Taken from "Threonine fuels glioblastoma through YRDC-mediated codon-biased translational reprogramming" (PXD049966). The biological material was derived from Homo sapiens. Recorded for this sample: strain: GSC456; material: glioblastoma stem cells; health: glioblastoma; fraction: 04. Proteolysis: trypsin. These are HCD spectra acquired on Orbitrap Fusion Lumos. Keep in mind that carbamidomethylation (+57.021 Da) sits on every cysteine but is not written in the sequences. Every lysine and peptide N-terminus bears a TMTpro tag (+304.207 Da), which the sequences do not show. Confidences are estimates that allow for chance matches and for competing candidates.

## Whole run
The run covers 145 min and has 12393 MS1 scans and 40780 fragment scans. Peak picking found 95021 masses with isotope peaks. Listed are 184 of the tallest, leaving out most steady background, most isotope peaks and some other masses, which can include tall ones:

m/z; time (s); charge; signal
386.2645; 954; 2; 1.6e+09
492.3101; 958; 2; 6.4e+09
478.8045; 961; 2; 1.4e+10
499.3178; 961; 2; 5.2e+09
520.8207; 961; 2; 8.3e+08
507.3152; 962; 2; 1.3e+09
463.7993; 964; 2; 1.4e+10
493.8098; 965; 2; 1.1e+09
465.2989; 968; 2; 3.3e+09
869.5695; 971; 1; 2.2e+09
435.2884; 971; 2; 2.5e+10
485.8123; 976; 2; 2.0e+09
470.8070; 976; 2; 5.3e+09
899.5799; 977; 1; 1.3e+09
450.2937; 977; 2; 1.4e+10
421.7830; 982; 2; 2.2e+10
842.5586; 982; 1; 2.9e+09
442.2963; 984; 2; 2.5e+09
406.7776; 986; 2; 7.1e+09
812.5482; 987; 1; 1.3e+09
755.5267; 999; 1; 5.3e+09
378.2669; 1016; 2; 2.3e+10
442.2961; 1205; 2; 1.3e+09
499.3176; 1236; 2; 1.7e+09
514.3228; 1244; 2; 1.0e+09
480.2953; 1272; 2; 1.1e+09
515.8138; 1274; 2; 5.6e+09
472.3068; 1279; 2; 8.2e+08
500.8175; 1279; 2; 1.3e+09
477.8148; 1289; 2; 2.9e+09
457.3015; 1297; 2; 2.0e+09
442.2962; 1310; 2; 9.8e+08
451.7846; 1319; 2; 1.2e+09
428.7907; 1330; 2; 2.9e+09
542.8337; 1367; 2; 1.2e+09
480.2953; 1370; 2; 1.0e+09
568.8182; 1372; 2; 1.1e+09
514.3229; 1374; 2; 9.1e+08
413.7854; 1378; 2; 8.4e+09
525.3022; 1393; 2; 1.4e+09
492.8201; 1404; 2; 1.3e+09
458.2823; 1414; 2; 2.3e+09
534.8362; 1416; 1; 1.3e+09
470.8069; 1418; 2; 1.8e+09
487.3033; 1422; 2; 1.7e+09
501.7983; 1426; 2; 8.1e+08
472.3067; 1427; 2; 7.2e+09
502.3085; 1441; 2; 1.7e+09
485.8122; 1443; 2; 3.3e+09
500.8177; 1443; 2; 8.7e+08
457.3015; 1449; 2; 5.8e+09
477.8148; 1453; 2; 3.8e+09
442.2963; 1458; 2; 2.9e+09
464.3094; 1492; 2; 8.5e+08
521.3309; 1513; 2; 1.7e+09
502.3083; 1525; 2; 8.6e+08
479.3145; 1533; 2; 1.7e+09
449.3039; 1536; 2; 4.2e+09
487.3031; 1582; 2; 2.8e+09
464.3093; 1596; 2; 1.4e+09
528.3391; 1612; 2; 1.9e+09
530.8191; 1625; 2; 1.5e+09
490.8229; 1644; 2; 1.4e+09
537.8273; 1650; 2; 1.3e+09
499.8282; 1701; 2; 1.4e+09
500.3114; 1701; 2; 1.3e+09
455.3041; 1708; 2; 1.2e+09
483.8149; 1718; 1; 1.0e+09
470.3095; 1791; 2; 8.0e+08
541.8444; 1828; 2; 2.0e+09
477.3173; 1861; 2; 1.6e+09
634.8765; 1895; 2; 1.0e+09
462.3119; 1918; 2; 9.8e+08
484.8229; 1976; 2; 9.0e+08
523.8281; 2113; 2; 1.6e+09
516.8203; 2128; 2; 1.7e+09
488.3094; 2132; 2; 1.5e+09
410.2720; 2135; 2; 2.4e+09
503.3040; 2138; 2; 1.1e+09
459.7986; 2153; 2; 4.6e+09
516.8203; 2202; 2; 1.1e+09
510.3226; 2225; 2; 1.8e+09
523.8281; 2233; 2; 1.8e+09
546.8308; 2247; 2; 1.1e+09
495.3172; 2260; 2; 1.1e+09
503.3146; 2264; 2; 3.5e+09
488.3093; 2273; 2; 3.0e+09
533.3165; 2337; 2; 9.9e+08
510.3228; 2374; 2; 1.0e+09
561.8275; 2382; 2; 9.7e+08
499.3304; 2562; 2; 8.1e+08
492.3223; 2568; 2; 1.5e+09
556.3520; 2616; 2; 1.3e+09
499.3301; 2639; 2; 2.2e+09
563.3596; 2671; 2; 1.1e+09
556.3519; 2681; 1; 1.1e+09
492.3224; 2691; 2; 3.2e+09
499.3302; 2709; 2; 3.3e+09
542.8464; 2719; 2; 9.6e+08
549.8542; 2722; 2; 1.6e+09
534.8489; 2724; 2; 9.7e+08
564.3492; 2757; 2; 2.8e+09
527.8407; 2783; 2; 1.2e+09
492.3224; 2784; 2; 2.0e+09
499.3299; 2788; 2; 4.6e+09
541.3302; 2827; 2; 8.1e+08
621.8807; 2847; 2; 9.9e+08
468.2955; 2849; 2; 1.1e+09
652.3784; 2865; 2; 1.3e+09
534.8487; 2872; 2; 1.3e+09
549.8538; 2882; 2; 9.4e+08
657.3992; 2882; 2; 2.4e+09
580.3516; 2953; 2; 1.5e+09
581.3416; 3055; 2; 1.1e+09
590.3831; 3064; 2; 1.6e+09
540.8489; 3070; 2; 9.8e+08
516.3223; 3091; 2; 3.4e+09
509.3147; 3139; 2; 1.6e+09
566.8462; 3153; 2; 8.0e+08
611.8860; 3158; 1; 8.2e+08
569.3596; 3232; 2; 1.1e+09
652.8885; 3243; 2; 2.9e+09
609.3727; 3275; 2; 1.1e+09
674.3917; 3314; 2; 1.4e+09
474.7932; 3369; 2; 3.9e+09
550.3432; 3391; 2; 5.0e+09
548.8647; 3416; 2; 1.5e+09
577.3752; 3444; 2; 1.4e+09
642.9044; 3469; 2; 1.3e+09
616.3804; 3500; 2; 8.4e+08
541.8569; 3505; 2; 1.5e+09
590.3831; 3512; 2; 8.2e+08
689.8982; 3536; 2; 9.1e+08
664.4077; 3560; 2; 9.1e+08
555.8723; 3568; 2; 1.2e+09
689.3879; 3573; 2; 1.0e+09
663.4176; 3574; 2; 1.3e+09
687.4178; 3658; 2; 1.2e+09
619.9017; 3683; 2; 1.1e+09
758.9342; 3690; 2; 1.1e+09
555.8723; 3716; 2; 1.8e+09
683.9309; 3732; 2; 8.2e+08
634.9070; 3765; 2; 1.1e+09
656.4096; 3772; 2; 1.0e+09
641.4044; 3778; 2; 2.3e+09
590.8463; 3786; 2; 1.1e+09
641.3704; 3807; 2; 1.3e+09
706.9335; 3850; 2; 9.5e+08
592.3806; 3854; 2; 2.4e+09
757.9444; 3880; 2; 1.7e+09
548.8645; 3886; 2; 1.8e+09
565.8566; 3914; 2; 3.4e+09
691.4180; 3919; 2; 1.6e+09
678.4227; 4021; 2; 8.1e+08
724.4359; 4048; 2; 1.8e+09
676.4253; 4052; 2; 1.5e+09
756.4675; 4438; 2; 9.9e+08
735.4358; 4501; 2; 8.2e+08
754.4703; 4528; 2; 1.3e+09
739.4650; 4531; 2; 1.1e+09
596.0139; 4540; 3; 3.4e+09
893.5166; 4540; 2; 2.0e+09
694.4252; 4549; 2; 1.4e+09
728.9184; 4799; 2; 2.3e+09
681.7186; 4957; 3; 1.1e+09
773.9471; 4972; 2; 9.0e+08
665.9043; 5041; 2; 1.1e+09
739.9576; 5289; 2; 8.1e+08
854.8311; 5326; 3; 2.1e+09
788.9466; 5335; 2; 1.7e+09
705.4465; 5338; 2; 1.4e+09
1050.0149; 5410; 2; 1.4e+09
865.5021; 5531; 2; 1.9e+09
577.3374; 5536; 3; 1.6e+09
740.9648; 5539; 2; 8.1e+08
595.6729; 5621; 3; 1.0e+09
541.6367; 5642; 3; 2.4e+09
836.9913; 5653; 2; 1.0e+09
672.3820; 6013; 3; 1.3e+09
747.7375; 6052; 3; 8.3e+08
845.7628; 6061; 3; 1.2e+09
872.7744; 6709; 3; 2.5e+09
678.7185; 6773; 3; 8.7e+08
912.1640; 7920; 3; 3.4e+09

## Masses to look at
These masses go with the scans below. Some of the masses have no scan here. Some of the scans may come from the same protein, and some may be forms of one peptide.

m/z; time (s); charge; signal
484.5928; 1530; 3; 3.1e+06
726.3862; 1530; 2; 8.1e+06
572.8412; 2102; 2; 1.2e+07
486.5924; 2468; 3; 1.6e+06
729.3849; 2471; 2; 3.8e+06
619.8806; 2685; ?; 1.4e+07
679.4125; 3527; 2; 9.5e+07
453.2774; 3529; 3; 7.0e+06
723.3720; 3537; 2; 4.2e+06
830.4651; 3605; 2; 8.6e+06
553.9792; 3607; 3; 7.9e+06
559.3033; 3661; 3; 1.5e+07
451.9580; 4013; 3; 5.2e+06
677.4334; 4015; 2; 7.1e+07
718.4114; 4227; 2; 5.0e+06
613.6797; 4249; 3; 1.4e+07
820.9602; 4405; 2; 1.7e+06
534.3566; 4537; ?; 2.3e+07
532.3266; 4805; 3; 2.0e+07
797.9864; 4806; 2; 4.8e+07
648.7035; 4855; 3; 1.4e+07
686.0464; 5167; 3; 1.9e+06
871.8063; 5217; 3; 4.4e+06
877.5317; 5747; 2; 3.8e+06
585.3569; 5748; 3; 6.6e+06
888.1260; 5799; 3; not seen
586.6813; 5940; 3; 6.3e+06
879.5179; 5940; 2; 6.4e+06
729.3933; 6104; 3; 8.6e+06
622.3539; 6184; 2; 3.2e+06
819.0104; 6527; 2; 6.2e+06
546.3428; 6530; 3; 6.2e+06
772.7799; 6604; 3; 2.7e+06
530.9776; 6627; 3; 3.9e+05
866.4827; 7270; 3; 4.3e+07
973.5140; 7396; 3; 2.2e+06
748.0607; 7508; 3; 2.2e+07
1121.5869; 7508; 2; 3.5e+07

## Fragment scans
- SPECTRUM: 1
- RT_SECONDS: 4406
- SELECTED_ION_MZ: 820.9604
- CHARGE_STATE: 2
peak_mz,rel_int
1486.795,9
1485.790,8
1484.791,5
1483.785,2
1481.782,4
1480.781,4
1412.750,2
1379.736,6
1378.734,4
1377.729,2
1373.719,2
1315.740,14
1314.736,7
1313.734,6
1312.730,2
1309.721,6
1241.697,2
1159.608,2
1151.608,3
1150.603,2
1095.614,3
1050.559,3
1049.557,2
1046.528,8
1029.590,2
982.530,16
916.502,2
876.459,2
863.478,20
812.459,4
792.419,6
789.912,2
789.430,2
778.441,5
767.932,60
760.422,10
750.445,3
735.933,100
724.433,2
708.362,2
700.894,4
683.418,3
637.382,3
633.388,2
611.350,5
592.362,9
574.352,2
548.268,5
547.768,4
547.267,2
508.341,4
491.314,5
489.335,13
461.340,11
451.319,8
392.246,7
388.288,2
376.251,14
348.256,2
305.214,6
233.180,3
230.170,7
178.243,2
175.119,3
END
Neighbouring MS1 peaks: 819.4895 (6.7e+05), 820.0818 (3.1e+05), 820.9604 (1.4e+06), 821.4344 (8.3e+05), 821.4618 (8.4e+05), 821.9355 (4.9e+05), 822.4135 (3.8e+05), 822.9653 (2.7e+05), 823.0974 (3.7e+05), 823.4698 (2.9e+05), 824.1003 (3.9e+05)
What it could be:
1) SVTWPEEGK, probability 99%
Protein: Serine/threonine-protein phosphatase 1 regulatory subunit 10 (PPP1R10, Q96QC0)
Peak identities:
- 863.478: y5
- 592.362: b3
- 451.319: y1
- 392.246: b1
- 305.214: intact tag
- 778.441: b4
- 491.314: b2
- 508.341: y2
- 637.382: y3
- 750.445: a4
- 574.352: b3-H2O
- 1049.557: y6
- 1150.603: y7

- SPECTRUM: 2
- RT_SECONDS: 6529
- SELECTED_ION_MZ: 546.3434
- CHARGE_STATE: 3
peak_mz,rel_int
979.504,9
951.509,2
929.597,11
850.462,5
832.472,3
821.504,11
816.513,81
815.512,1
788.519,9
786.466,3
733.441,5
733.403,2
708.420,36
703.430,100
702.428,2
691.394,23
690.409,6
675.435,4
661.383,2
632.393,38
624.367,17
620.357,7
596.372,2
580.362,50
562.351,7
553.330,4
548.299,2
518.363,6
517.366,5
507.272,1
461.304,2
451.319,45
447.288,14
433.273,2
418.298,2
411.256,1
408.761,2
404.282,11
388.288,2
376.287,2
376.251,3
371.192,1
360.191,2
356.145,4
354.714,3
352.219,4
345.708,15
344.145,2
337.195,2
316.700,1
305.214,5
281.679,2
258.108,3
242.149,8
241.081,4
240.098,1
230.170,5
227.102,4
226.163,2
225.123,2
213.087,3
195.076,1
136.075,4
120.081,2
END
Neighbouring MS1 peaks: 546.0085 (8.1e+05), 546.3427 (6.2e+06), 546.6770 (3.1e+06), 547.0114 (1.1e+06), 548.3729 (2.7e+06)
What it could be:
1) VLDAIIQEK, probability 99%
Protein: Structural maintenance of chromosomes protein 4 (SMC4, Q9NTJ3)
Peak identities:
- 703.430: b4
- 816.513: b5
- 580.362: y2
- 451.319: y1
- 632.393: b3
- 708.420: y3
- 691.394: y3-NH3
- 345.708: y3-H2O 2+
- 821.504: y4
- 929.597: b6
- 404.282: b1
- 788.519: a5
- 242.149: int IQ
- 562.351: y2-H2O
- 690.409: y3-H2O
- 517.366: b2
- 305.214: intact tag
- 675.435: a4
- 258.108: int QE
- 354.714: y3 2+
- 281.679: y2-H2O 2+
- 376.287: a1
- 226.163: y1 2+
- 371.192: int IQE
- 240.098: int QE-H2O
- 411.256: y4 2+

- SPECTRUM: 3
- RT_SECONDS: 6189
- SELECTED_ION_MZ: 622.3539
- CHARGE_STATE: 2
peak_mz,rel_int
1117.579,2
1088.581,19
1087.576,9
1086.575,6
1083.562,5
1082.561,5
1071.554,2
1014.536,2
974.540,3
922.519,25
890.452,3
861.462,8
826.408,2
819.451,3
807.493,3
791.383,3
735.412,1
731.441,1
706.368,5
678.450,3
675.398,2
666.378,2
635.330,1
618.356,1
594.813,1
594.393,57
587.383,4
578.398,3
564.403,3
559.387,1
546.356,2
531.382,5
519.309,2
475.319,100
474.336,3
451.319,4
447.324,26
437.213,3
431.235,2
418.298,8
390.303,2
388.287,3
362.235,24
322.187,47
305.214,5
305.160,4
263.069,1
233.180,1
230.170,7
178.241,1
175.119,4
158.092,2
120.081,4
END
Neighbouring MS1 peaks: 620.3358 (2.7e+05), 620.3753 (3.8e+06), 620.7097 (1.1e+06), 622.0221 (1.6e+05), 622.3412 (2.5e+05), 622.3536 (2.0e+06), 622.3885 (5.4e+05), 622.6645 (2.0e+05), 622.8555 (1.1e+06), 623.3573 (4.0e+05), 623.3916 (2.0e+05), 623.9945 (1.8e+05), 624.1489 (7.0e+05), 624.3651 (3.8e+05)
What it could be:
1) ILFEDFR, probability 99%
Protein: Prolyl 3-hydroxylase OGFOD1 (OGFOD1, Q8N543)
Peak identities:
- 322.187: y2
- 922.519: b5
- 418.298: b1
- 305.214: intact tag
- 531.382: b2
- 175.119: y1
- 120.081: imm F
- 305.160: y2-NH3
- 437.213: y3
- 678.450: b3
- 807.493: b4
- 826.408: y6
- 390.303: a1
- 158.092: y1-NH3

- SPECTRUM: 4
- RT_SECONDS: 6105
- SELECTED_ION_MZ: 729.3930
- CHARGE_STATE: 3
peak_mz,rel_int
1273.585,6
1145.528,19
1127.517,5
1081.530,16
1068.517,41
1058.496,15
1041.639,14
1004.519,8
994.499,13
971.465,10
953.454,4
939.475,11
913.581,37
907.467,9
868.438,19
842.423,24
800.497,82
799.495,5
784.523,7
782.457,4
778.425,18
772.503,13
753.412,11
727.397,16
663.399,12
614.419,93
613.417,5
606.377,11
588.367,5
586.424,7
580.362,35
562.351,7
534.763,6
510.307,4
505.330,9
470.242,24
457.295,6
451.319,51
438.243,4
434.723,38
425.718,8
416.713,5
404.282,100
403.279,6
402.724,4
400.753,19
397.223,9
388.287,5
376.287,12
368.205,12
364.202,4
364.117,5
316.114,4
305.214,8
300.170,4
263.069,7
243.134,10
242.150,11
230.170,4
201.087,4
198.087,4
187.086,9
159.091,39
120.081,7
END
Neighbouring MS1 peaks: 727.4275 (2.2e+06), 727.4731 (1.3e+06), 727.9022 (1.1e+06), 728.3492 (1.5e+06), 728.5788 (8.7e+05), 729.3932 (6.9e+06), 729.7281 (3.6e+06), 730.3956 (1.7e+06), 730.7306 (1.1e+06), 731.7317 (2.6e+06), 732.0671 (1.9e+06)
What it could be:
1) VPLWLQSSEDM(+15.99)EK, probability 99%
Protein: Oxysterol-binding protein-related protein 3 (OSBPL3, Q9H4L5)
Peak identities:
- 404.282: b1
- 614.419: b3
- 800.497: b4
- 451.319: y1
- 159.091: imm W
- 913.581: b5
- 580.362: y2
- 842.423: y4
- 1145.528: y7
- 778.425: y4-CH4SO
- 1081.530: y7-CH4SO
- 727.397: y3
- 1058.496: y6
- 1041.639: b6
- 772.503: a4
- 994.499: y6-CH4SO
- 663.399: y3-CH4SO
- 376.287: a1
- 242.150: int LQ
- 971.465: y5
- 397.223: int PLW
- 907.467: y5-CH4SO
- 305.214: intact tag
- 263.069: int DM(+15.99)
- 586.424: a3
- 562.351: y2-H2O
- 1273.585: y8
- 1127.517: y7-H2O
- 364.202: y3 2+
- 953.454: y5-H2O
- 510.307: int PLWL
- 300.170: int LW

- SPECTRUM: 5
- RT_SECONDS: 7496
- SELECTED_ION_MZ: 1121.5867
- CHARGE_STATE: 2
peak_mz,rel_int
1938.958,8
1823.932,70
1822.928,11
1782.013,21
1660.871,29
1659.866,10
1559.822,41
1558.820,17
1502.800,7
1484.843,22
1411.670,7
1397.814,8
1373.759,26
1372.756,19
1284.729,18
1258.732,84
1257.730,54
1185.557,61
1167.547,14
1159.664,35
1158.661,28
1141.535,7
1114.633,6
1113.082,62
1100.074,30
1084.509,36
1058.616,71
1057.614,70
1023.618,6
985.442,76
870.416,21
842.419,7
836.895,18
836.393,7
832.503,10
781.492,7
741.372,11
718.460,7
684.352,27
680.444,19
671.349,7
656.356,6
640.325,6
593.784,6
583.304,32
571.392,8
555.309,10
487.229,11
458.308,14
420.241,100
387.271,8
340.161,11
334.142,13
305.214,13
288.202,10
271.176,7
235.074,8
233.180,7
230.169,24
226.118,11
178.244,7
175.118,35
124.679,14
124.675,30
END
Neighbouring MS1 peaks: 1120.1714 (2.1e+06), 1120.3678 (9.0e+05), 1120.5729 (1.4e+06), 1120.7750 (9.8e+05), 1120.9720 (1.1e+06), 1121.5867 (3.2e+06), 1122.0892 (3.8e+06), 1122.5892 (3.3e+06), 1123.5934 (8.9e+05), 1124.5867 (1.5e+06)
What it could be:
1) DYTGEDVTPQNFLAVLR, probability 99%
Protein: Legumain (LGMN, Q99538)
Peak identities:
- 420.241: b1
- 1258.732: y11 iso1
- 985.442: b6
- 1058.616: y9 iso1
- 1057.614: y9
- 1113.082: p-NH3 2+
- 1185.557: b8
- 1257.730: y11
- 1084.509: b7
- 175.118: y1
- 1159.664: y10 iso1
- 583.304: b2
- 1158.661: y10
- 684.352: b3
- 1373.759: y12 iso1
- 870.416: b5
- 1372.756: y12
- 1558.820: y14
- 458.308: y4
- 1167.547: b8-H2O
- 305.214: intact tag
- 487.229: int PQNF
- 226.118: int PQ
- 1822.928: y16
- 741.372: b4
- 340.161: int PQN
- 288.202: y2
- 832.503: y7
- 555.309: a2
- 1659.866: y15
- 571.392: y5
- 387.271: y3
- 271.176: y2-NH3
- 718.460: y6
- 671.349: int PQNFLA
- 842.419: a5
- 656.356: a3

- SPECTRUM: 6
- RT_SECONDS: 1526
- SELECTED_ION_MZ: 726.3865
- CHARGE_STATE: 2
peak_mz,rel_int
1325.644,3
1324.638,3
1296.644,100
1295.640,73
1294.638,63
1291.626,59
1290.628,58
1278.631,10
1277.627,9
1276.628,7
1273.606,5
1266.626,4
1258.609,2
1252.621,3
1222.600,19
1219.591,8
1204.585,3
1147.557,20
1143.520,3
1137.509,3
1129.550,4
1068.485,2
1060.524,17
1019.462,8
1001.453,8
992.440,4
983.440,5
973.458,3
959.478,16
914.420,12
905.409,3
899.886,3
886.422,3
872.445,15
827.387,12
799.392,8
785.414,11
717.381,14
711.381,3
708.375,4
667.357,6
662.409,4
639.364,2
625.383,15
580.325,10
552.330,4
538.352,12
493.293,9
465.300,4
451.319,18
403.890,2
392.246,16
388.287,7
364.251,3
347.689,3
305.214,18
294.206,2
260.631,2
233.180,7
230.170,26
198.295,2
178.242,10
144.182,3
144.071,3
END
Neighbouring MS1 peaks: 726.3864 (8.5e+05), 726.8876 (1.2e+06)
What it could be:
1) STSSCSSK, probability 99%
Protein: Oxysterol-binding protein-related protein 3 (OSBPL3, Q9H4L5)
Peak identities:
- 451.319: y1
- 305.214: intact tag
- 1060.524: y7
- 392.246: b1
- 959.478: y6
- 625.383: y3
- 872.445: y5
- 717.381: p-H2O 2+
- 538.352: y2
- 914.420: b6
- 827.387: b5
- 785.414: y4
- 580.325: b3
- 493.293: b2
- 1001.453: b7
- 799.392: a5
- 667.357: b4
- 983.440: b7-H2O
- 552.330: a3
- 465.300: a2
- 973.458: a7
- 364.251: a1
- 886.422: a6
- 639.364: a4

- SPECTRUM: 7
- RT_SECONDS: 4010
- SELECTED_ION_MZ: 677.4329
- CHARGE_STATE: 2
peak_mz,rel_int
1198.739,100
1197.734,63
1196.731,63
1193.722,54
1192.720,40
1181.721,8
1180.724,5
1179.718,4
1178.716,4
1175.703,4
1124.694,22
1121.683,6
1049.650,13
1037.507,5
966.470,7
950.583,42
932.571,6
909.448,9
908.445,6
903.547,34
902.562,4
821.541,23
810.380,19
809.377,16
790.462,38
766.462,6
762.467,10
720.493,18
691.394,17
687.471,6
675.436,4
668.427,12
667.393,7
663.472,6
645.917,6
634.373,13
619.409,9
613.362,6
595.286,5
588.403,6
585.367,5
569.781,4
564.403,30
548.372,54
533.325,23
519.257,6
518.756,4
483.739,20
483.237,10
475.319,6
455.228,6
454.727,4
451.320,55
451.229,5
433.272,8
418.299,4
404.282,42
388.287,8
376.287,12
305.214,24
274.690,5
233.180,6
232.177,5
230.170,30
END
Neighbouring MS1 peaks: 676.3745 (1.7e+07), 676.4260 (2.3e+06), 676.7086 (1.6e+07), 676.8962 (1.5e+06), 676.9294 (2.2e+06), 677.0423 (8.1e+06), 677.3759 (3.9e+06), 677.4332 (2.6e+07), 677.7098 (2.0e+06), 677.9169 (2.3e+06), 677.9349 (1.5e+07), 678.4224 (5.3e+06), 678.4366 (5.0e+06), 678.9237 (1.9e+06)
What it could be:
1) VETGVLK, probability 90%
Peak identities:
- 451.320: y1
- 404.282: b1
- 950.583: y6
- 790.462: b5
- 903.547: b6
- 564.403: y2
- 305.214: intact tag
- 533.325: b2
- 821.541: y5
- 720.493: y4
- 691.394: b4
- 634.373: b3
- 376.287: a1
- 668.427: p-H2O 2+
- 762.467: a5
- 663.472: y3
- 932.571: y6-H2O
Probable second peptide in the scan: VAIVSEK, charge 2, m/z 677.43; its peaks: b2 475.319, b3 588.403, y3 667.393, b4 687.471, y4 766.462

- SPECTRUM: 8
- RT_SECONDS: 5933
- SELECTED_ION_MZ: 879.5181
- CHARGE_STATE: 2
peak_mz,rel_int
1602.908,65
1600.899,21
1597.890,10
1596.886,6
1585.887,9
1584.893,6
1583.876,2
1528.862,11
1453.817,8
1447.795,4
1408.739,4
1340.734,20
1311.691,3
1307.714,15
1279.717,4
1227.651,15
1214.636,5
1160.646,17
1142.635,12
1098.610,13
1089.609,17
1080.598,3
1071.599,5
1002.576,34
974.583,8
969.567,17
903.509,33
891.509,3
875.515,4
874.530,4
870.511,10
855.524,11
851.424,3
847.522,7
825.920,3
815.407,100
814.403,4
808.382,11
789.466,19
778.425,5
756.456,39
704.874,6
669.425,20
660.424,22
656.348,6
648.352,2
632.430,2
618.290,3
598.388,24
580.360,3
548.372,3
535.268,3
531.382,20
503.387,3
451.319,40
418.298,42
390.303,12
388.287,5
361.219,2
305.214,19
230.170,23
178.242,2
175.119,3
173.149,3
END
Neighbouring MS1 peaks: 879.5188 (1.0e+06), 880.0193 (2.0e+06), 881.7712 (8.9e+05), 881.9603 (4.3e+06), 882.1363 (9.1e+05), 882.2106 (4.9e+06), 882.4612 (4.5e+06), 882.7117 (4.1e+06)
What it could be:
1) LLEENVSAFK, probability 99%
Protein: Structural maintenance of chromosomes protein 4 (SMC4, Q9NTJ3)
Peak identities:
- 418.298: b1
- 451.319: y1
- 756.456: y4
- 1002.576: b6
- 903.509: b5
- 598.388: y2
- 660.424: b3
- 669.425: y3
- 531.382: b2
- 1340.734: y9
- 789.466: b4
- 305.214: intact tag
- 969.567: y6
- 1160.646: b8
- 1089.609: b7
- 1307.714: b9
- 1227.651: y8
- 1098.610: y7
- 390.303: a1
- 1142.635: b8-H2O
- 855.524: y5
- 870.511: p-H2O 2+
- 974.583: a6
- 1071.599: b7-H2O
- 1279.717: a9
- 875.515: a5
- 503.387: a2
- 1080.598: y7-H2O
- 632.430: a3

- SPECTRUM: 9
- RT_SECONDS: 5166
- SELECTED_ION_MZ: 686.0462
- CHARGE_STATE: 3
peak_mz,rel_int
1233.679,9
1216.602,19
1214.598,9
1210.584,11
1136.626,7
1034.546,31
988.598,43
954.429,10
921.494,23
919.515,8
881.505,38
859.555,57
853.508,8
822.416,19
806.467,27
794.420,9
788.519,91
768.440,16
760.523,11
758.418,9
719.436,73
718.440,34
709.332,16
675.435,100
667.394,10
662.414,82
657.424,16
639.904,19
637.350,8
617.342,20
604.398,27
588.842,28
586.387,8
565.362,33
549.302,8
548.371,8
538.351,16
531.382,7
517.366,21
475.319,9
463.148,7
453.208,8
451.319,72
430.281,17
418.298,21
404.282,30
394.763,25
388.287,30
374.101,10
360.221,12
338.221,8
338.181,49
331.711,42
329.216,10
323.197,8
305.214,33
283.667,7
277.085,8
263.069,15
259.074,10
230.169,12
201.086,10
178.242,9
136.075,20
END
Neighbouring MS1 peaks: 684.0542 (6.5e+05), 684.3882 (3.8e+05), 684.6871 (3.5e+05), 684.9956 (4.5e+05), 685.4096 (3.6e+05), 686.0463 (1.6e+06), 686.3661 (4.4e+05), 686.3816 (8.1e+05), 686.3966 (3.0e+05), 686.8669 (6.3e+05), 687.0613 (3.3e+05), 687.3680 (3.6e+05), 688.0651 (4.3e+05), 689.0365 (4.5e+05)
What it could be:
1) VISALAEM(+15.99)DSGPNK, probability 99%
Protein: Kinesin-like protein KIF1A (KIF1A, Q12756)
Peak identities:
- 675.435: b4
- 788.519: b5
- 662.414: y3
- 719.436: y4
- 451.319: y1
- 859.555: b6
- 988.598: b7
- 331.711: y3 2+
- 565.362: y2
- 305.214: intact tag
- 404.282: b1
- 806.467: y5
- 604.398: b3
- 921.494: y6
- 517.366: b2
- 657.424: b4-H2O
- 263.069: int M(+15.99)D
- 360.221: y4 2+
- 760.523: a5
- 259.074: int EM(+15.99)-H2O
- 201.086: int AE
- 586.387: b3-H2O
- 277.085: int EM(+15.99)
- 323.197: y3-NH3 2+
- 463.148: int AEM(+15.99)D

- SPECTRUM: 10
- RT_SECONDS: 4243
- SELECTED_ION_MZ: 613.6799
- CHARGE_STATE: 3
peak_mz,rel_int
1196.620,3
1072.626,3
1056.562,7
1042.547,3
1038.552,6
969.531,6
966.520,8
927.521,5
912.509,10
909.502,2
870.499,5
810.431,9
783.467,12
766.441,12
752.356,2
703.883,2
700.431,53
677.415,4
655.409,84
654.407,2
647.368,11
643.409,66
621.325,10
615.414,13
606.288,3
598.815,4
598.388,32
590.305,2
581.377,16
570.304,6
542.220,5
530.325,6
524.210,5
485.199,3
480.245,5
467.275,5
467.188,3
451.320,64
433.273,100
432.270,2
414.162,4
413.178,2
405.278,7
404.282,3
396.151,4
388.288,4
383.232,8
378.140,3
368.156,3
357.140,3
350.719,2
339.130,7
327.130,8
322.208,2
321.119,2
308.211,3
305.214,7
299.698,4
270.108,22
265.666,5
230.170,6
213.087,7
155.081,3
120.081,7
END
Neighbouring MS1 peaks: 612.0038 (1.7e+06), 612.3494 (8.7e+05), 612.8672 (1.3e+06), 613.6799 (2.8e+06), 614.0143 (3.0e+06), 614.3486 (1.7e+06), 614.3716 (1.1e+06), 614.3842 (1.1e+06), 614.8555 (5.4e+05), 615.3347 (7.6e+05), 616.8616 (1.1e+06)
What it could be:
1) QPLGPDGSQGFK, probability 99%
Protein: SUZ RNA-binding domain-containing (SZRD1, Q7Z422)
Peak identities:
- 433.273: b1
- 655.409: y3
- 643.409: b3
- 451.320: y1
- 700.431: b4
- 598.388: y2
- 270.108: int GPD
- 615.414: a3
- 783.467: y4
- 766.441: y4-NH3
- 912.509: b6
- 327.130: int GPDG
- 405.278: a1
- 213.087: int PD
- 1056.562: b8
- 305.214: intact tag
- 120.081: imm F
- 969.531: b7
- 1038.552: b8-H2O
- 530.325: b2
- 570.304: y8 2+
- 480.245: int PLGPD
- 927.521: y6
- 542.220: int PDGSQG
- 870.499: y5
- 598.815: y9 2+
- 299.698: y2 2+
- 1196.620: y9
- 357.140: int PDGS
- 1042.547: y7
- 155.081: int GP
- 485.199: int PDGSQ
- 703.883: y11 2+
- 590.305: y9-NH3 2+

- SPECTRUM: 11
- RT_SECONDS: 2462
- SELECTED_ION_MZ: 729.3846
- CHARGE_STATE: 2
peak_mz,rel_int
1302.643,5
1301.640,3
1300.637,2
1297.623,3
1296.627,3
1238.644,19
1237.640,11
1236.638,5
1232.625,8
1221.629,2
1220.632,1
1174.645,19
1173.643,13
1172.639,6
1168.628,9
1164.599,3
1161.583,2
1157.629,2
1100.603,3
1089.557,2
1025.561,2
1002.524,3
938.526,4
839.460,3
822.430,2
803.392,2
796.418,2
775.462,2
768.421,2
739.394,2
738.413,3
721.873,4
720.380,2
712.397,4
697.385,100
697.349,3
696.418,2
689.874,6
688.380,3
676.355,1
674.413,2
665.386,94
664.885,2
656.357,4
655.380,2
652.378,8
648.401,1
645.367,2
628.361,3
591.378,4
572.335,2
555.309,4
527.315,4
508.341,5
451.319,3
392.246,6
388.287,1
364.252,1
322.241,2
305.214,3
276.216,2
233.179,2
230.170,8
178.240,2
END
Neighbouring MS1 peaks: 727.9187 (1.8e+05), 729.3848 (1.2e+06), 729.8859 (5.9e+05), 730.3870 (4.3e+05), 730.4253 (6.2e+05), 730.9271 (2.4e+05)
What it could be:
1) SYTM(+15.99)M(+15.99)GK, probability 90%
Protein: Kinesin-like protein KIF1A (KIF1A, Q12756) (or a close relative)
Peak identities:
- 697.385: p-CH4SO 2+
- 392.246: b1
- 508.341: y2
- 555.309: b2
- 591.378: y3-CH4SO
- 527.315: a2
- 656.357: b3
- 1002.524: y6-CH4SO
- 451.319: y1
- 839.460: y5-CH4SO
- 738.413: y4-CH4SO
- 628.361: a3
- 305.214: intact tag
- 655.380: y3
- 720.380: p-H2O 2+
- 739.394: b4-CH4SO
- 803.392: b4
- 364.252: a1

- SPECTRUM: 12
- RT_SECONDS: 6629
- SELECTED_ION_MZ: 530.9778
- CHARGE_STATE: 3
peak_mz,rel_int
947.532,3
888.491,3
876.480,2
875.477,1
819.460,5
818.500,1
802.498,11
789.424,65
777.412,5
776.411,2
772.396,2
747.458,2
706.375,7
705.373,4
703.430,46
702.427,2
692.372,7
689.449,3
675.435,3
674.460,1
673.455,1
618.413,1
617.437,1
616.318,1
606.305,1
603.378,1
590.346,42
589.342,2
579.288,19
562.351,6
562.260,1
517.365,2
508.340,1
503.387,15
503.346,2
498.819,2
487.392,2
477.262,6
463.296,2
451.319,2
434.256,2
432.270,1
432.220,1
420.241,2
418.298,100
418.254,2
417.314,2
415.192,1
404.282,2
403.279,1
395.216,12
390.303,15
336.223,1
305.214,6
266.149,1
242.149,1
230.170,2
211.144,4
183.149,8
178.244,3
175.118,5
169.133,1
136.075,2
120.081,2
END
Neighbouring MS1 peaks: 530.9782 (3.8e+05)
What it could be:
1) DGLIVPIFQER, probability 99%
Protein: Tissue alpha-L-fucosidase (FUCA1, P04066)
Peak identities:
- 789.424: y6
- 703.430: b4
- 590.346: b3
- 579.288: y4
- 395.216: y6 2+
- 802.498: b5
- 183.149: int PI-CO
- 692.372: y5
- 305.214: intact tag
- 562.351: a3
- 477.262: b2
- 175.118: y1
- 211.144: int PI
- 675.435: a4
- 888.491: y7
- 120.081: imm F
- 772.396: y6-NH3
- 420.241: b1
- 432.220: y3
- 415.192: y3-NH3
- 562.260: y4-NH3

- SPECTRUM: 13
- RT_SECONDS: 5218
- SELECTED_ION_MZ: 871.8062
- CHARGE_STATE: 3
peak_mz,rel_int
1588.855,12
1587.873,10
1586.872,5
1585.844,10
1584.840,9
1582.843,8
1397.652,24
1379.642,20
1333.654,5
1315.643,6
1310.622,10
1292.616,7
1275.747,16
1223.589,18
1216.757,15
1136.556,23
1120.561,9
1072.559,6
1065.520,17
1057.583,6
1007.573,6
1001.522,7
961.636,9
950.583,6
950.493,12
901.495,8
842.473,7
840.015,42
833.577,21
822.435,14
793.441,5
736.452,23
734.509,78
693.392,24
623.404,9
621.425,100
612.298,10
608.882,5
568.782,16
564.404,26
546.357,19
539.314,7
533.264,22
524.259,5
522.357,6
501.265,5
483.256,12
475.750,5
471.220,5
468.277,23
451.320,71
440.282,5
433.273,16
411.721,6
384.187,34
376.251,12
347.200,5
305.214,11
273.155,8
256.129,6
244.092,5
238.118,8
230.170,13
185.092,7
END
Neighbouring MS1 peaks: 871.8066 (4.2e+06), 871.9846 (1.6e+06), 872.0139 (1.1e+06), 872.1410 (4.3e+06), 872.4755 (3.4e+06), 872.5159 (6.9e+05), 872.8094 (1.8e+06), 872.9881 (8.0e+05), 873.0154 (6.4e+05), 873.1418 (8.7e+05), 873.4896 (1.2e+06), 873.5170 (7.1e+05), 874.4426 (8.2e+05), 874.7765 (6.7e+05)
What it could be:
1) QLM(+15.99)EQDASSSPSAQVIGLK, probability 99%
Protein: Oxysterol-binding protein-related protein 3 (OSBPL3, Q9H4L5)
Peak identities:
- 621.425: y3
- 734.509: y4
- 451.320: y1
- 384.187: int PSAQ
- 564.404: y2
- 1397.652: b10
- 693.392: b3
- 1136.556: b7
- 833.577: y5
- 1379.642: b10-H2O
- 546.357: b2
- 1223.589: b8
- 1065.520: b6
- 433.273: b1
- 1216.757: y9
- 822.435: b4
- 950.493: b5
- 483.256: int PSAQV
- 305.214: intact tag
- 1310.622: b9
- 961.636: y6
- 238.118: int PSA-H2O
- 1292.616: b9-H2O
- 185.092: int SP
- 1001.522: b6-CH4SO
- 1072.559: b7-CH4SO
- 256.129: int PSA
- 244.092: int QD
- 1333.654: b10-CH4SO
- 608.882: y9 2+

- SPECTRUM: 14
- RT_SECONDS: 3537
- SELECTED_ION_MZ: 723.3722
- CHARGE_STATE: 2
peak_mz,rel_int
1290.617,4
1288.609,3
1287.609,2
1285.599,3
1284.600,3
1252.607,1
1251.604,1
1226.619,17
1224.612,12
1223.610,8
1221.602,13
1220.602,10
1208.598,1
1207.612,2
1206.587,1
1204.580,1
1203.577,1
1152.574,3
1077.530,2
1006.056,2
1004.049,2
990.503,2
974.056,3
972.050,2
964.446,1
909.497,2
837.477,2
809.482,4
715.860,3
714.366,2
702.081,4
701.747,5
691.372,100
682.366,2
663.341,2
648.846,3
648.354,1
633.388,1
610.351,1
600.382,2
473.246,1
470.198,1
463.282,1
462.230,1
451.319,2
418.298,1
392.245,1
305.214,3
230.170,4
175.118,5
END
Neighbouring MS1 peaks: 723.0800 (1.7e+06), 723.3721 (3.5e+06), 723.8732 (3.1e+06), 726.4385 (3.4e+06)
What it could be:
1) SAFNIM(+15.99)SAER, probability 90%
Protein: Oxysterol-binding protein-related protein 3 (OSBPL3, Q9H4L5)
Peak identities:
- 691.372: p-CH4SO 2+
- 175.118: y1
- 809.482: a5
- 305.214: intact tag
- 837.477: b5
- 714.366: p-H2O 2+
- 990.503: y9-CH4SO
- 392.245: b1
- 610.351: b3
- 463.282: b2
- 462.230: y4

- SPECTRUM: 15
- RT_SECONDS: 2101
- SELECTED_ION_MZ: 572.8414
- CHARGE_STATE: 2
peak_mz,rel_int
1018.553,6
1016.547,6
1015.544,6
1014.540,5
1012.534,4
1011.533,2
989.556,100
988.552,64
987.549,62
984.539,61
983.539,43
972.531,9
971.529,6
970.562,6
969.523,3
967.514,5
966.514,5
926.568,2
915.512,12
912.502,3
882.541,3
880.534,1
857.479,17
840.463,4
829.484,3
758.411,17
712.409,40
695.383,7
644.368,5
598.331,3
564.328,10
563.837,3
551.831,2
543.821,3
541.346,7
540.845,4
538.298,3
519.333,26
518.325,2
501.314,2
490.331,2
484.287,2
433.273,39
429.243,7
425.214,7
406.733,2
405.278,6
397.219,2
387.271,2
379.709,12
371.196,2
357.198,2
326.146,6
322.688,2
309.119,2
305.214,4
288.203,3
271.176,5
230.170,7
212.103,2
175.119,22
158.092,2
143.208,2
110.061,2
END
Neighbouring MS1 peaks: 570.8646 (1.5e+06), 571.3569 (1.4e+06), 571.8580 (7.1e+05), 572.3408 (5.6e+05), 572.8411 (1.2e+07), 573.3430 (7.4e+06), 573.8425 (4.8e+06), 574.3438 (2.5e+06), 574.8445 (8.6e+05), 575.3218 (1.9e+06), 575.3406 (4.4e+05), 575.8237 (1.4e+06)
What it could be:
1) QPNNVIR, probability 99%
Protein: SUZ RNA-binding domain-containing (SZRD1, Q7Z422)
Peak identities:
- 712.409: y6
- 433.273: b1
- 175.119: y1
- 857.479: b5
- 758.411: b4
- 564.328: p-NH3 2+
- 695.383: y6-NH3
- 425.214: int PNNV
- 326.146: int PNN
- 970.562: b6
- 405.278: a1
- 271.176: y2-NH3
- 644.368: b3
- 305.214: intact tag
- 563.837: p-H2O 2+
- 538.298: int PNNVI
- 829.484: a5
- 598.331: y5-NH3
- 288.203: y2
- 501.314: y4
- 158.092: y1-NH3
- 484.287: y4-NH3
- 387.271: y3

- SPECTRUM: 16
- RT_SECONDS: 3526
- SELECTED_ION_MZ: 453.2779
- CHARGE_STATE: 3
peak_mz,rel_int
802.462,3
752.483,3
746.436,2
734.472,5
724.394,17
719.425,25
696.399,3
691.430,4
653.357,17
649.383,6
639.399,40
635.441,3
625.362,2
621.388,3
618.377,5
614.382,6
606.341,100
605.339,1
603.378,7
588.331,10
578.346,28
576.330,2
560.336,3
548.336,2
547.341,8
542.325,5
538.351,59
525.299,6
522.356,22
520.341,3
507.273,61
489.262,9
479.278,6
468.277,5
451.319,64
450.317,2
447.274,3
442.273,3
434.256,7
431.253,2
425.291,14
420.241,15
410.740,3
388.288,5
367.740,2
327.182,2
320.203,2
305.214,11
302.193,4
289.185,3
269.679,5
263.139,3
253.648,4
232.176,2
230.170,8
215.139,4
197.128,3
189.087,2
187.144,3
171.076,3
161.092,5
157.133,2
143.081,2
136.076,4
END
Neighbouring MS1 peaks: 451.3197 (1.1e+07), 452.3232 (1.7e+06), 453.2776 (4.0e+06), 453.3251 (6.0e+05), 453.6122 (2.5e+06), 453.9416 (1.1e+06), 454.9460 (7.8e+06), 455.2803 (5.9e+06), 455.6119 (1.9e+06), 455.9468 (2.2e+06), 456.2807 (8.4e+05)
What it could be:
1) DSVLTSK, probability 98%
Protein: DnaJ homolog subfamily C member 8 (DNAJC8, O75937)
Peak identities:
- 606.341: b3
- 451.319: y1
- 507.273: b2
- 538.351: y2
- 639.399: y3
- 578.346: a3
- 719.425: b4
- 420.241: b1
- 305.214: intact tag
- 588.331: b3-H2O
- 489.262: b2-H2O
- 479.278: a2
- 734.472: y4-H2O
- 161.092: int TS-CO
- 269.679: y2 2+
- 691.430: a4
- 215.139: int LT
- 447.274: p-H2O 3+
- 621.388: y3-H2O
- 520.341: y2-H2O
- 752.483: y4
- 197.128: int LT-H2O
- 802.462: b5-H2O
- 171.076: int TS-H2O
- 187.144: int LT-CO
- 189.087: int TS
- 367.740: y4-H2O 2+
- 320.203: y3 2+

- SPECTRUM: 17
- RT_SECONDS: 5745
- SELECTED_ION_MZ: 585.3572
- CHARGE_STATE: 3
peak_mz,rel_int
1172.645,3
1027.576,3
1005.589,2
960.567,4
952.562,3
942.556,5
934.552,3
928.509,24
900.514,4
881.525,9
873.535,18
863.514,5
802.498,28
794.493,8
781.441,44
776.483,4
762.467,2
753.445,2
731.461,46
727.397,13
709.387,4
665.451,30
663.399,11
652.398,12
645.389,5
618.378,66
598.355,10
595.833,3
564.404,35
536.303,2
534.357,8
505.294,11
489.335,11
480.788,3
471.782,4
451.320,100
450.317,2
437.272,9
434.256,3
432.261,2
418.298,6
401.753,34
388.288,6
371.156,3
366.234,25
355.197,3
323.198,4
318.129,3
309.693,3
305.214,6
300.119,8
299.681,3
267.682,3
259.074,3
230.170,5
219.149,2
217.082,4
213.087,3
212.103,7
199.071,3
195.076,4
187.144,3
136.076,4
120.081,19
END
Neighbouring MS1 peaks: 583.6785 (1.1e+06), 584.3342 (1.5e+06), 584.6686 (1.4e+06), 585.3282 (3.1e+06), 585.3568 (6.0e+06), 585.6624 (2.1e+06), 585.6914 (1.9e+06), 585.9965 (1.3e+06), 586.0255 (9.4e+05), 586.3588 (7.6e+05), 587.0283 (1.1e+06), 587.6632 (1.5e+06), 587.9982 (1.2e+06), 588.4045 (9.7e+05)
What it could be:
1) EALIAASETLK, probability 99%
Protein: Structural maintenance of chromosomes protein 4 (SMC4, Q9NTJ3)
Peak identities:
- 451.320: y1
- 618.378: b3
- 731.461: b4
- 564.404: y2
- 665.451: y3
- 802.498: b5
- 873.535: b6
- 652.398: y10-NH3 2+
- 505.294: b2
- 881.525: y5
- 794.493: y4
- 300.119: int SET-H2O
- 305.214: intact tag
- 942.556: b7-H2O
- 863.514: y5-H2O
- 960.567: b7
- 776.483: y4-H2O
- 217.082: int SE
- 1172.645: b9-H2O
- 434.256: b1
- 318.129: int SET
- 199.071: int SE-H2O
- 952.562: y6
- 934.552: y6-H2O
- 432.261: y5-H2O 2+
- 1005.589: y7-H2O
Probable second peptide in the scan: IAYEFVEM(+15.99)K, charge 3, m/z 585.33; its peaks: b2 489.335, y2 598.355, y3 727.397, b4 781.441, b5 928.509, b6 1027.576

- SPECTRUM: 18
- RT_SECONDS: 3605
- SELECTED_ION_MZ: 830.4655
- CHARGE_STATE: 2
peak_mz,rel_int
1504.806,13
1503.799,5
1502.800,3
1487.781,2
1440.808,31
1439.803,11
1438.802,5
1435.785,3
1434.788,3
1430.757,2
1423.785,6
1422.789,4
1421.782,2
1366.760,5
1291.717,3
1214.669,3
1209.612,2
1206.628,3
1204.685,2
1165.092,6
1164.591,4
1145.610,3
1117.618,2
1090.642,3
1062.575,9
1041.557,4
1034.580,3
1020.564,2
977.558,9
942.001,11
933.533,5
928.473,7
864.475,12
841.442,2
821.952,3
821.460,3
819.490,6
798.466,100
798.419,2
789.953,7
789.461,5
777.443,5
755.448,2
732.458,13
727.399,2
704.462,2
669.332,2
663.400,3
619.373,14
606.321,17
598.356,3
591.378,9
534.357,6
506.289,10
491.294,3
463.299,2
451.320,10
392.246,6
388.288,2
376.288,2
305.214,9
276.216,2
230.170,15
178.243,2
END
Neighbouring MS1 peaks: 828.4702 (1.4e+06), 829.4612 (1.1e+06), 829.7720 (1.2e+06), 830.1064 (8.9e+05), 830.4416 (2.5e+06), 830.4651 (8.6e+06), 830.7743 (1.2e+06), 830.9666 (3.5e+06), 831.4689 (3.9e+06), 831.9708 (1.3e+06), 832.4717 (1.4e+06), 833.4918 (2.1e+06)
What it could be:
1) SNILSNEM(+15.99)K, probability 99%
Protein: Structural maintenance of chromosomes protein 4 (SMC4, Q9NTJ3)
Peak identities:
- 798.466: p-CH4SO 2+
- 619.373: b3
- 732.458: b4
- 864.475: y5-CH4SO
- 451.320: y1
- 506.289: b2
- 305.214: intact tag
- 1062.575: b7
- 977.558: y6-CH4SO
- 591.378: a3
- 928.473: y5
- 534.357: y2-CH4SO
- 392.246: b1
- 819.490: b5
- 777.443: y4-CH4SO
- 933.533: b6
- 1041.557: y6
- 1145.610: b8-CH4SO
- 821.952: p-NH3 2+
- 663.400: y3-CH4SO
- 1034.580: a7
- 821.460: p-H2O 2+
- 598.356: y2
- 1090.642: y7-CH4SO
- 1204.685: y8-CH4SO
- 841.442: y4
- 1209.612: b8
- 704.462: a4
- 727.399: y3

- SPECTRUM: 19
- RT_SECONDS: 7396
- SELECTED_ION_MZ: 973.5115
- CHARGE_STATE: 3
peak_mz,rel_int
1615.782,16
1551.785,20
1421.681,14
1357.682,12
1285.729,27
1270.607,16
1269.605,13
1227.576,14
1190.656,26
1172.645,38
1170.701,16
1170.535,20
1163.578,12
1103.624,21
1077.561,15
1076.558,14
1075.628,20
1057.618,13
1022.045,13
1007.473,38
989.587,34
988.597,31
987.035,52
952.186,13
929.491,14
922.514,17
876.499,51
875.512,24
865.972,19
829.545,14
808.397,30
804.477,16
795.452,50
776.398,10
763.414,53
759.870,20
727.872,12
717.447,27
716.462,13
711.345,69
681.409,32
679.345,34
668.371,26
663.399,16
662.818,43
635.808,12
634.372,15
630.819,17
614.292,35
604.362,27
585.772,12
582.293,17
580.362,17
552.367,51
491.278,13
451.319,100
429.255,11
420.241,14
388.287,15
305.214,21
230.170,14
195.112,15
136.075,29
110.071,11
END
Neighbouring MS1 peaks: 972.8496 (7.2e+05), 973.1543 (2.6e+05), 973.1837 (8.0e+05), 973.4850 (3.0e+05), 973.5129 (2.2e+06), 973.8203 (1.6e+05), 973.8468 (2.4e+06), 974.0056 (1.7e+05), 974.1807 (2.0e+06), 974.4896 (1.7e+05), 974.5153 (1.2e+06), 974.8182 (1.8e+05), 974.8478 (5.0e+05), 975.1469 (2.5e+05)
What it could be:
1) SLEEILNSIPPPPPPAM(+15.99)TNEAGAPR, probability 90%
Protein: Structural maintenance of chromosomes protein 4 (SMC4, Q9NTJ3)
Peak identities:
- 711.345: y14 2+
- 763.414: b4
- 876.499: b5
- 662.818: y13 2+
- 1172.645: b8-H2O
- 614.292: y12 2+
- 679.345: y14-CH4SO 2+
- 989.587: b6
- 808.397: y16 2+
- 1285.729: b9-H2O
- 1190.656: b8
- 305.214: intact tag
- 1103.624: b7
- 1075.628: a7
- 759.870: y15 2+
- 1551.785: y16-CH4SO
- 582.293: y6-H2O
- 630.819: y13-CH4SO 2+
- 1615.782: y16
- 634.372: b3
- 1421.681: y14
- 1227.576: y12
- 1357.682: y14-CH4SO
- 727.872: y15-CH4SO 2+
- 1163.578: y12-CH4SO
- 776.398: y16-CH4SO 2+

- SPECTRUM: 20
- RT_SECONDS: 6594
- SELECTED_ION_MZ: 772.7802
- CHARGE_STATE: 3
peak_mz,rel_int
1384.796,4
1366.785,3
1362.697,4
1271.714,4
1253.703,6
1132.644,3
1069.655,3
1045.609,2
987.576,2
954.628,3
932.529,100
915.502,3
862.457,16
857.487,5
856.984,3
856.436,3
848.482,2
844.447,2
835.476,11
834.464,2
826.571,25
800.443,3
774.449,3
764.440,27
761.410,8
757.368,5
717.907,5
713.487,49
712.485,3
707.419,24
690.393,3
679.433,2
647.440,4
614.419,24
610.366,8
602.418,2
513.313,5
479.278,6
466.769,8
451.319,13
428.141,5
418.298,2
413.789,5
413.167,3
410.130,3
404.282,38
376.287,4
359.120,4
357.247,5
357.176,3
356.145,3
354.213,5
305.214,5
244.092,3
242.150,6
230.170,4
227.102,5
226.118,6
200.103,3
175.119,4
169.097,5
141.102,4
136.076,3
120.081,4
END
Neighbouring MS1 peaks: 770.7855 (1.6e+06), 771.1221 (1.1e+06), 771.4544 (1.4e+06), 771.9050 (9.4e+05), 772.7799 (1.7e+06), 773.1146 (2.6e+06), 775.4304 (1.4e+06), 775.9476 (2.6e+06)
What it could be:
1) VPIVIQDDSLPAGPPPQIR, probability 99%
Protein: SUZ RNA-binding domain-containing (SZRD1, Q7Z422)
Peak identities:
- 932.529: y9
- 713.487: b4
- 404.282: b1
- 764.440: y7
- 826.571: b5
- 707.419: y6
- 614.419: b3
- 835.476: y8
- 466.769: y9 2+
- 610.366: y5
- 242.150: int IQ
- 1253.703: b9-H2O
- 226.118: int PQ
- 169.097: int PA
- 513.313: y4
- 354.213: y6 2+
- 305.214: intact tag
- 141.102: int PA-CO
- 1384.796: b10
- 1271.714: b9
- 359.120: int QDD
- 175.119: y1
- 376.287: a1
- 1362.697: y13
- 915.502: y9-NH3
- 1366.785: b10-H2O
- 954.628: b6
- 357.176: int IQD
- 244.092: int QD
- 690.393: y6-NH3
- 1069.655: b7
- 1132.644: y11
- 1045.609: y10

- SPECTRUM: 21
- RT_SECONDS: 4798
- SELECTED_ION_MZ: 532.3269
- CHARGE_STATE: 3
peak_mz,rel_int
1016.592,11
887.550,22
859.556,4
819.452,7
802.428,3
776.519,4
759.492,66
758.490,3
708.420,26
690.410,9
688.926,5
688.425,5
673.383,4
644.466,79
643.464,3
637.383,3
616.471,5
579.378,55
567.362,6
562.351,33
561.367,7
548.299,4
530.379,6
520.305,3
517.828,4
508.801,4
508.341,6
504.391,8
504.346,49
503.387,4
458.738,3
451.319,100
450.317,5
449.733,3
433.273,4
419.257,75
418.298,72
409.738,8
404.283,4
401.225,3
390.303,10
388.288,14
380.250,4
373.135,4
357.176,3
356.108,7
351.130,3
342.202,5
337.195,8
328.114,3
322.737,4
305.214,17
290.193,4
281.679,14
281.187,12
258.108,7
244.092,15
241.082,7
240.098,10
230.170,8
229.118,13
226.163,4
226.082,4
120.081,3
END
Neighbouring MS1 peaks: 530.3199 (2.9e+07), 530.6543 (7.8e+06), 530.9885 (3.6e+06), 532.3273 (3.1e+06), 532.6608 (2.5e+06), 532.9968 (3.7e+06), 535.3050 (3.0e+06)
What it could be:
1) LLLDQEQK, probability 99%
Protein: DnaJ homolog subfamily C member 8 (DNAJC8, O75937)
Peak identities:
- 451.319: y1
- 644.466: b3
- 418.298: b1
- 759.492: b4
- 579.378: y2
- 562.351: y2-NH3
- 708.420: y3
- 887.550: b5
- 305.214: intact tag
- 244.092: int DQ
- 281.679: y2-NH3 2+
- 229.118: int LD
- 1016.592: b6
- 240.098: int QE-H2O
- 390.303: a1
- 690.410: y3-H2O
- 409.738: y4-H2O 2+
- 561.367: y2-H2O
- 258.108: int QE
- 819.452: y4-NH3
- 342.202: int LLD
- 616.471: a3
- 373.135: int DQE
- 290.193: y2 2+
- 226.163: y1 2+
- 503.387: a2
- 859.556: a5
- 357.176: int LDQ

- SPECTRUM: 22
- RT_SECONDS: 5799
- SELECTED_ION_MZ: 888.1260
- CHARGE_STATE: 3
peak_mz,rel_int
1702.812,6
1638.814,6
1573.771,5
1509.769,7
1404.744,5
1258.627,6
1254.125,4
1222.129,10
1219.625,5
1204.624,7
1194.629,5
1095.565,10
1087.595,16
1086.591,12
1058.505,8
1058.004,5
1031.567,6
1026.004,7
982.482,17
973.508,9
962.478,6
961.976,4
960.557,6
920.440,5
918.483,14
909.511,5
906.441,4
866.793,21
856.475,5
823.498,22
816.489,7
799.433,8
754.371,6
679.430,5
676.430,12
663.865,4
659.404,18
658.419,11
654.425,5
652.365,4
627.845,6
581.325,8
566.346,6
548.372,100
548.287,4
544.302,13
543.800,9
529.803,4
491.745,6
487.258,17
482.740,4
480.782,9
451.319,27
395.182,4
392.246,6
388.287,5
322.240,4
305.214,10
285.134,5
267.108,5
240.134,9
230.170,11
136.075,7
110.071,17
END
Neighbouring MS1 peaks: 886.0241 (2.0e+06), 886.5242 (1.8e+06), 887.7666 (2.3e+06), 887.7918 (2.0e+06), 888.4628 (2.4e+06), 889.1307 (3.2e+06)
What it could be:
1) SM(+15.99)GGTLDLYSIDEHFQPK, probability 99%
Protein: Prolyl 3-hydroxylase OGFOD1 (OGFOD1, Q8N543)
Peak identities:
- 548.372: y2
- 451.319: y1
- 823.498: y4
- 866.793: p-CH4SO 3+
- 659.404: y3-NH3
- 982.482: b7
- 110.071: imm H
- 918.483: b7-CH4SO
- 676.430: y3
- 658.419: y3-H2O
- 1095.565: b8
- 305.214: intact tag
- 480.782: y5 2+
- 1058.505: b16 2+ iso1
- 136.075: imm Y
- 1509.769: b12-CH4SO
- 1204.624: y7
- 1258.627: b9
- 960.557: y5
- 754.371: b5
- 392.246: b1
- 1702.812: b13
- 1031.567: b8-CH4SO
- 1638.814: b13-CH4SO
- 1194.629: b9-CH4SO
- 920.440: b14 2+
- 1058.004: b16 2+
- 267.108: int EH
- 1573.771: b12
- 285.134: int HF
- 1404.744: y9

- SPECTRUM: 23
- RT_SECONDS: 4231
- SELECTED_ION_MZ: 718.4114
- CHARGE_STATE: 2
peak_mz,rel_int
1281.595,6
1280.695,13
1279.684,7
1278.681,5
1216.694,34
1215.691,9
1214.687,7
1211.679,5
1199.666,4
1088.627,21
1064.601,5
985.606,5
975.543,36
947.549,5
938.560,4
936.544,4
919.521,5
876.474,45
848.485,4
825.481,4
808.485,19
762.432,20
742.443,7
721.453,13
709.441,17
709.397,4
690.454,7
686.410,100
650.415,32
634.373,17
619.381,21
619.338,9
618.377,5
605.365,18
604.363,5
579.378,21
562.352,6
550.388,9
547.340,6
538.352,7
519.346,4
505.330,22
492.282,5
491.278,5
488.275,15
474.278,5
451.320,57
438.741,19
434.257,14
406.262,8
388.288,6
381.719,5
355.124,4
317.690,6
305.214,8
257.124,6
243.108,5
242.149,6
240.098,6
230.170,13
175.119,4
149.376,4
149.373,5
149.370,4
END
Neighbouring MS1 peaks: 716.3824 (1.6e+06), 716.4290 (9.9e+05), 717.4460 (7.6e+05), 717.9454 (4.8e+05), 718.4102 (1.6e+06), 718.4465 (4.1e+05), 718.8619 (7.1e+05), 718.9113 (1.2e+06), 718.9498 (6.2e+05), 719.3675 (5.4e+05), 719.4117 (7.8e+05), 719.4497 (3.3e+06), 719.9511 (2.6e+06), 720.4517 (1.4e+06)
What it could be:
1) ELM(+15.99)GFSK, probability 90%
Protein: Structural maintenance of chromosomes protein 4 (SMC4, Q9NTJ3)
Peak identities:
- 686.410: p-CH4SO 2+
- 451.320: y1
- 434.257: b1
- 305.214: intact tag
- 406.262: a1
- 742.443: y4
- 538.352: y2
- 547.340: b2
- 825.481: y5-CH4SO
- 938.560: y6-CH4SO
- 709.397: p-H2O 2+
- 519.346: a2
Probable second peptide in the scan: TVEQNVLQQSAAQK, charge 3, m/z 718.08; its peaks: b2 505.330, y2 579.378, b3 634.373, y3 650.415, y4 721.453, b4 762.432, y5 808.485, b5 876.474, y6 936.544, b6 975.543, y7 1064.601, b7 1088.627

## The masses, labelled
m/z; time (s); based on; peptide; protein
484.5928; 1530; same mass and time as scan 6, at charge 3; STSSCSSK; OSBPL3
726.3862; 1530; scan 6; STSSCSSK; OSBPL3
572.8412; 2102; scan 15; QPNNVIR; SZRD1
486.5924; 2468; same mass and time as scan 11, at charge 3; SYTM(+15.99)M(+15.99)GK; KIF1A (or a close relative)
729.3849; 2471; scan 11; SYTM(+15.99)M(+15.99)GK; KIF1A (or a close relative)
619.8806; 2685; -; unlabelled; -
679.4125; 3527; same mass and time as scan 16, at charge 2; DSVLTSK; DNAJC8
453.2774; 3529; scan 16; DSVLTSK; DNAJC8
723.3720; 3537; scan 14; SAFNIM(+15.99)SAER; OSBPL3
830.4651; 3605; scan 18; SNILSNEM(+15.99)K; SMC4
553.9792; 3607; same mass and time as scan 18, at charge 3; SNILSNEM(+15.99)K; SMC4
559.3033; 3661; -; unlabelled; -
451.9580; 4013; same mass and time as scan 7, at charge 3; VETGVLK; -
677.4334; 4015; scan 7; VETGVLK; -
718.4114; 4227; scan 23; ELM(+15.99)GFSK; SMC4
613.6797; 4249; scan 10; QPLGPDGSQGFK; SZRD1
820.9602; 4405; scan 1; SVTWPEEGK; PPP1R10
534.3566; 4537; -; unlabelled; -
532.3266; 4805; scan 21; LLLDQEQK; DNAJC8
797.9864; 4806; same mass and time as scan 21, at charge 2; LLLDQEQK; DNAJC8
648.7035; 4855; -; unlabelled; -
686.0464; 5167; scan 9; VISALAEM(+15.99)DSGPNK; KIF1A
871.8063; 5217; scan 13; QLM(+15.99)EQDASSSPSAQVIGLK; OSBPL3
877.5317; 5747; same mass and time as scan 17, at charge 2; EALIAASETLK; SMC4
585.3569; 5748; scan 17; EALIAASETLK; SMC4
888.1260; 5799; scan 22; SM(+15.99)GGTLDLYSIDEHFQPK; OGFOD1
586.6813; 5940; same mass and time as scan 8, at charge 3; LLEENVSAFK; SMC4
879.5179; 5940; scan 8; LLEENVSAFK; SMC4
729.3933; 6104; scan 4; VPLWLQSSEDM(+15.99)EK; OSBPL3
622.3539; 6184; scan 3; ILFEDFR; OGFOD1
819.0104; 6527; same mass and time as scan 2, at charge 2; VLDAIIQEK; SMC4
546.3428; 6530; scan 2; VLDAIIQEK; SMC4
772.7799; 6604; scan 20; VPIVIQDDSLPAGPPPQIR; SZRD1
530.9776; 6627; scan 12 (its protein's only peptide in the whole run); DGLIVPIFQER; FUCA1 (rests on one peptide)
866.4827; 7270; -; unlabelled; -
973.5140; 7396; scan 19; SLEEILNSIPPPPPPAM(+15.99)TNEAGAPR; SMC4
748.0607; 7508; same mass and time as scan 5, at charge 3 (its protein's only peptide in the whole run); DYTGEDVTPQNFLAVLR; LGMN (rests on one peptide)
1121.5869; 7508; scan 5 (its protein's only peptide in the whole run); DYTGEDVTPQNFLAVLR; LGMN (rests on one peptide)

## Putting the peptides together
- Scans 2, 8, 17, 18, 19 and 23: 6 peptides of Structural maintenance of chromosomes protein 4 (SMC4, Q9NTJ3). These scans cover residues 57-81, 355-363, 484-490, 525-535, 599-607 and 858-867 of its 1288 residues.
- Scans 3 and 22: 2 peptides of Prolyl 3-hydroxylase OGFOD1 (OGFOD1, Q8N543). These scans cover residues 118-124 and 177-194 of its 542 residues.
- Scans 4, 6, 13 and 14: 4 peptides of Oxysterol-binding protein-related protein 3 (OSBPL3, Q9H4L5). These scans cover residues 20-27, 209-221, 349-358 and 363-381 of its 887 residues.
- Scans 9 and 11: 2 peptides of Kinesin-like protein KIF1A (KIF1A, Q12756). These scans cover residues 104-110 and 281-294 of its 1690 residues. 1 of the peptides could also come from a close relative.
- Scans 10, 15 and 20: 3 peptides of SUZ RNA-binding domain-containing (SZRD1, Q7Z422). These scans cover residues 43-61 and 131-149 of its 152 residues.
- Scans 16 and 21: 2 peptides of DnaJ homolog subfamily C member 8 (DNAJC8, O75937). These scans cover residues 34-40 and 109-116 of its 253 residues.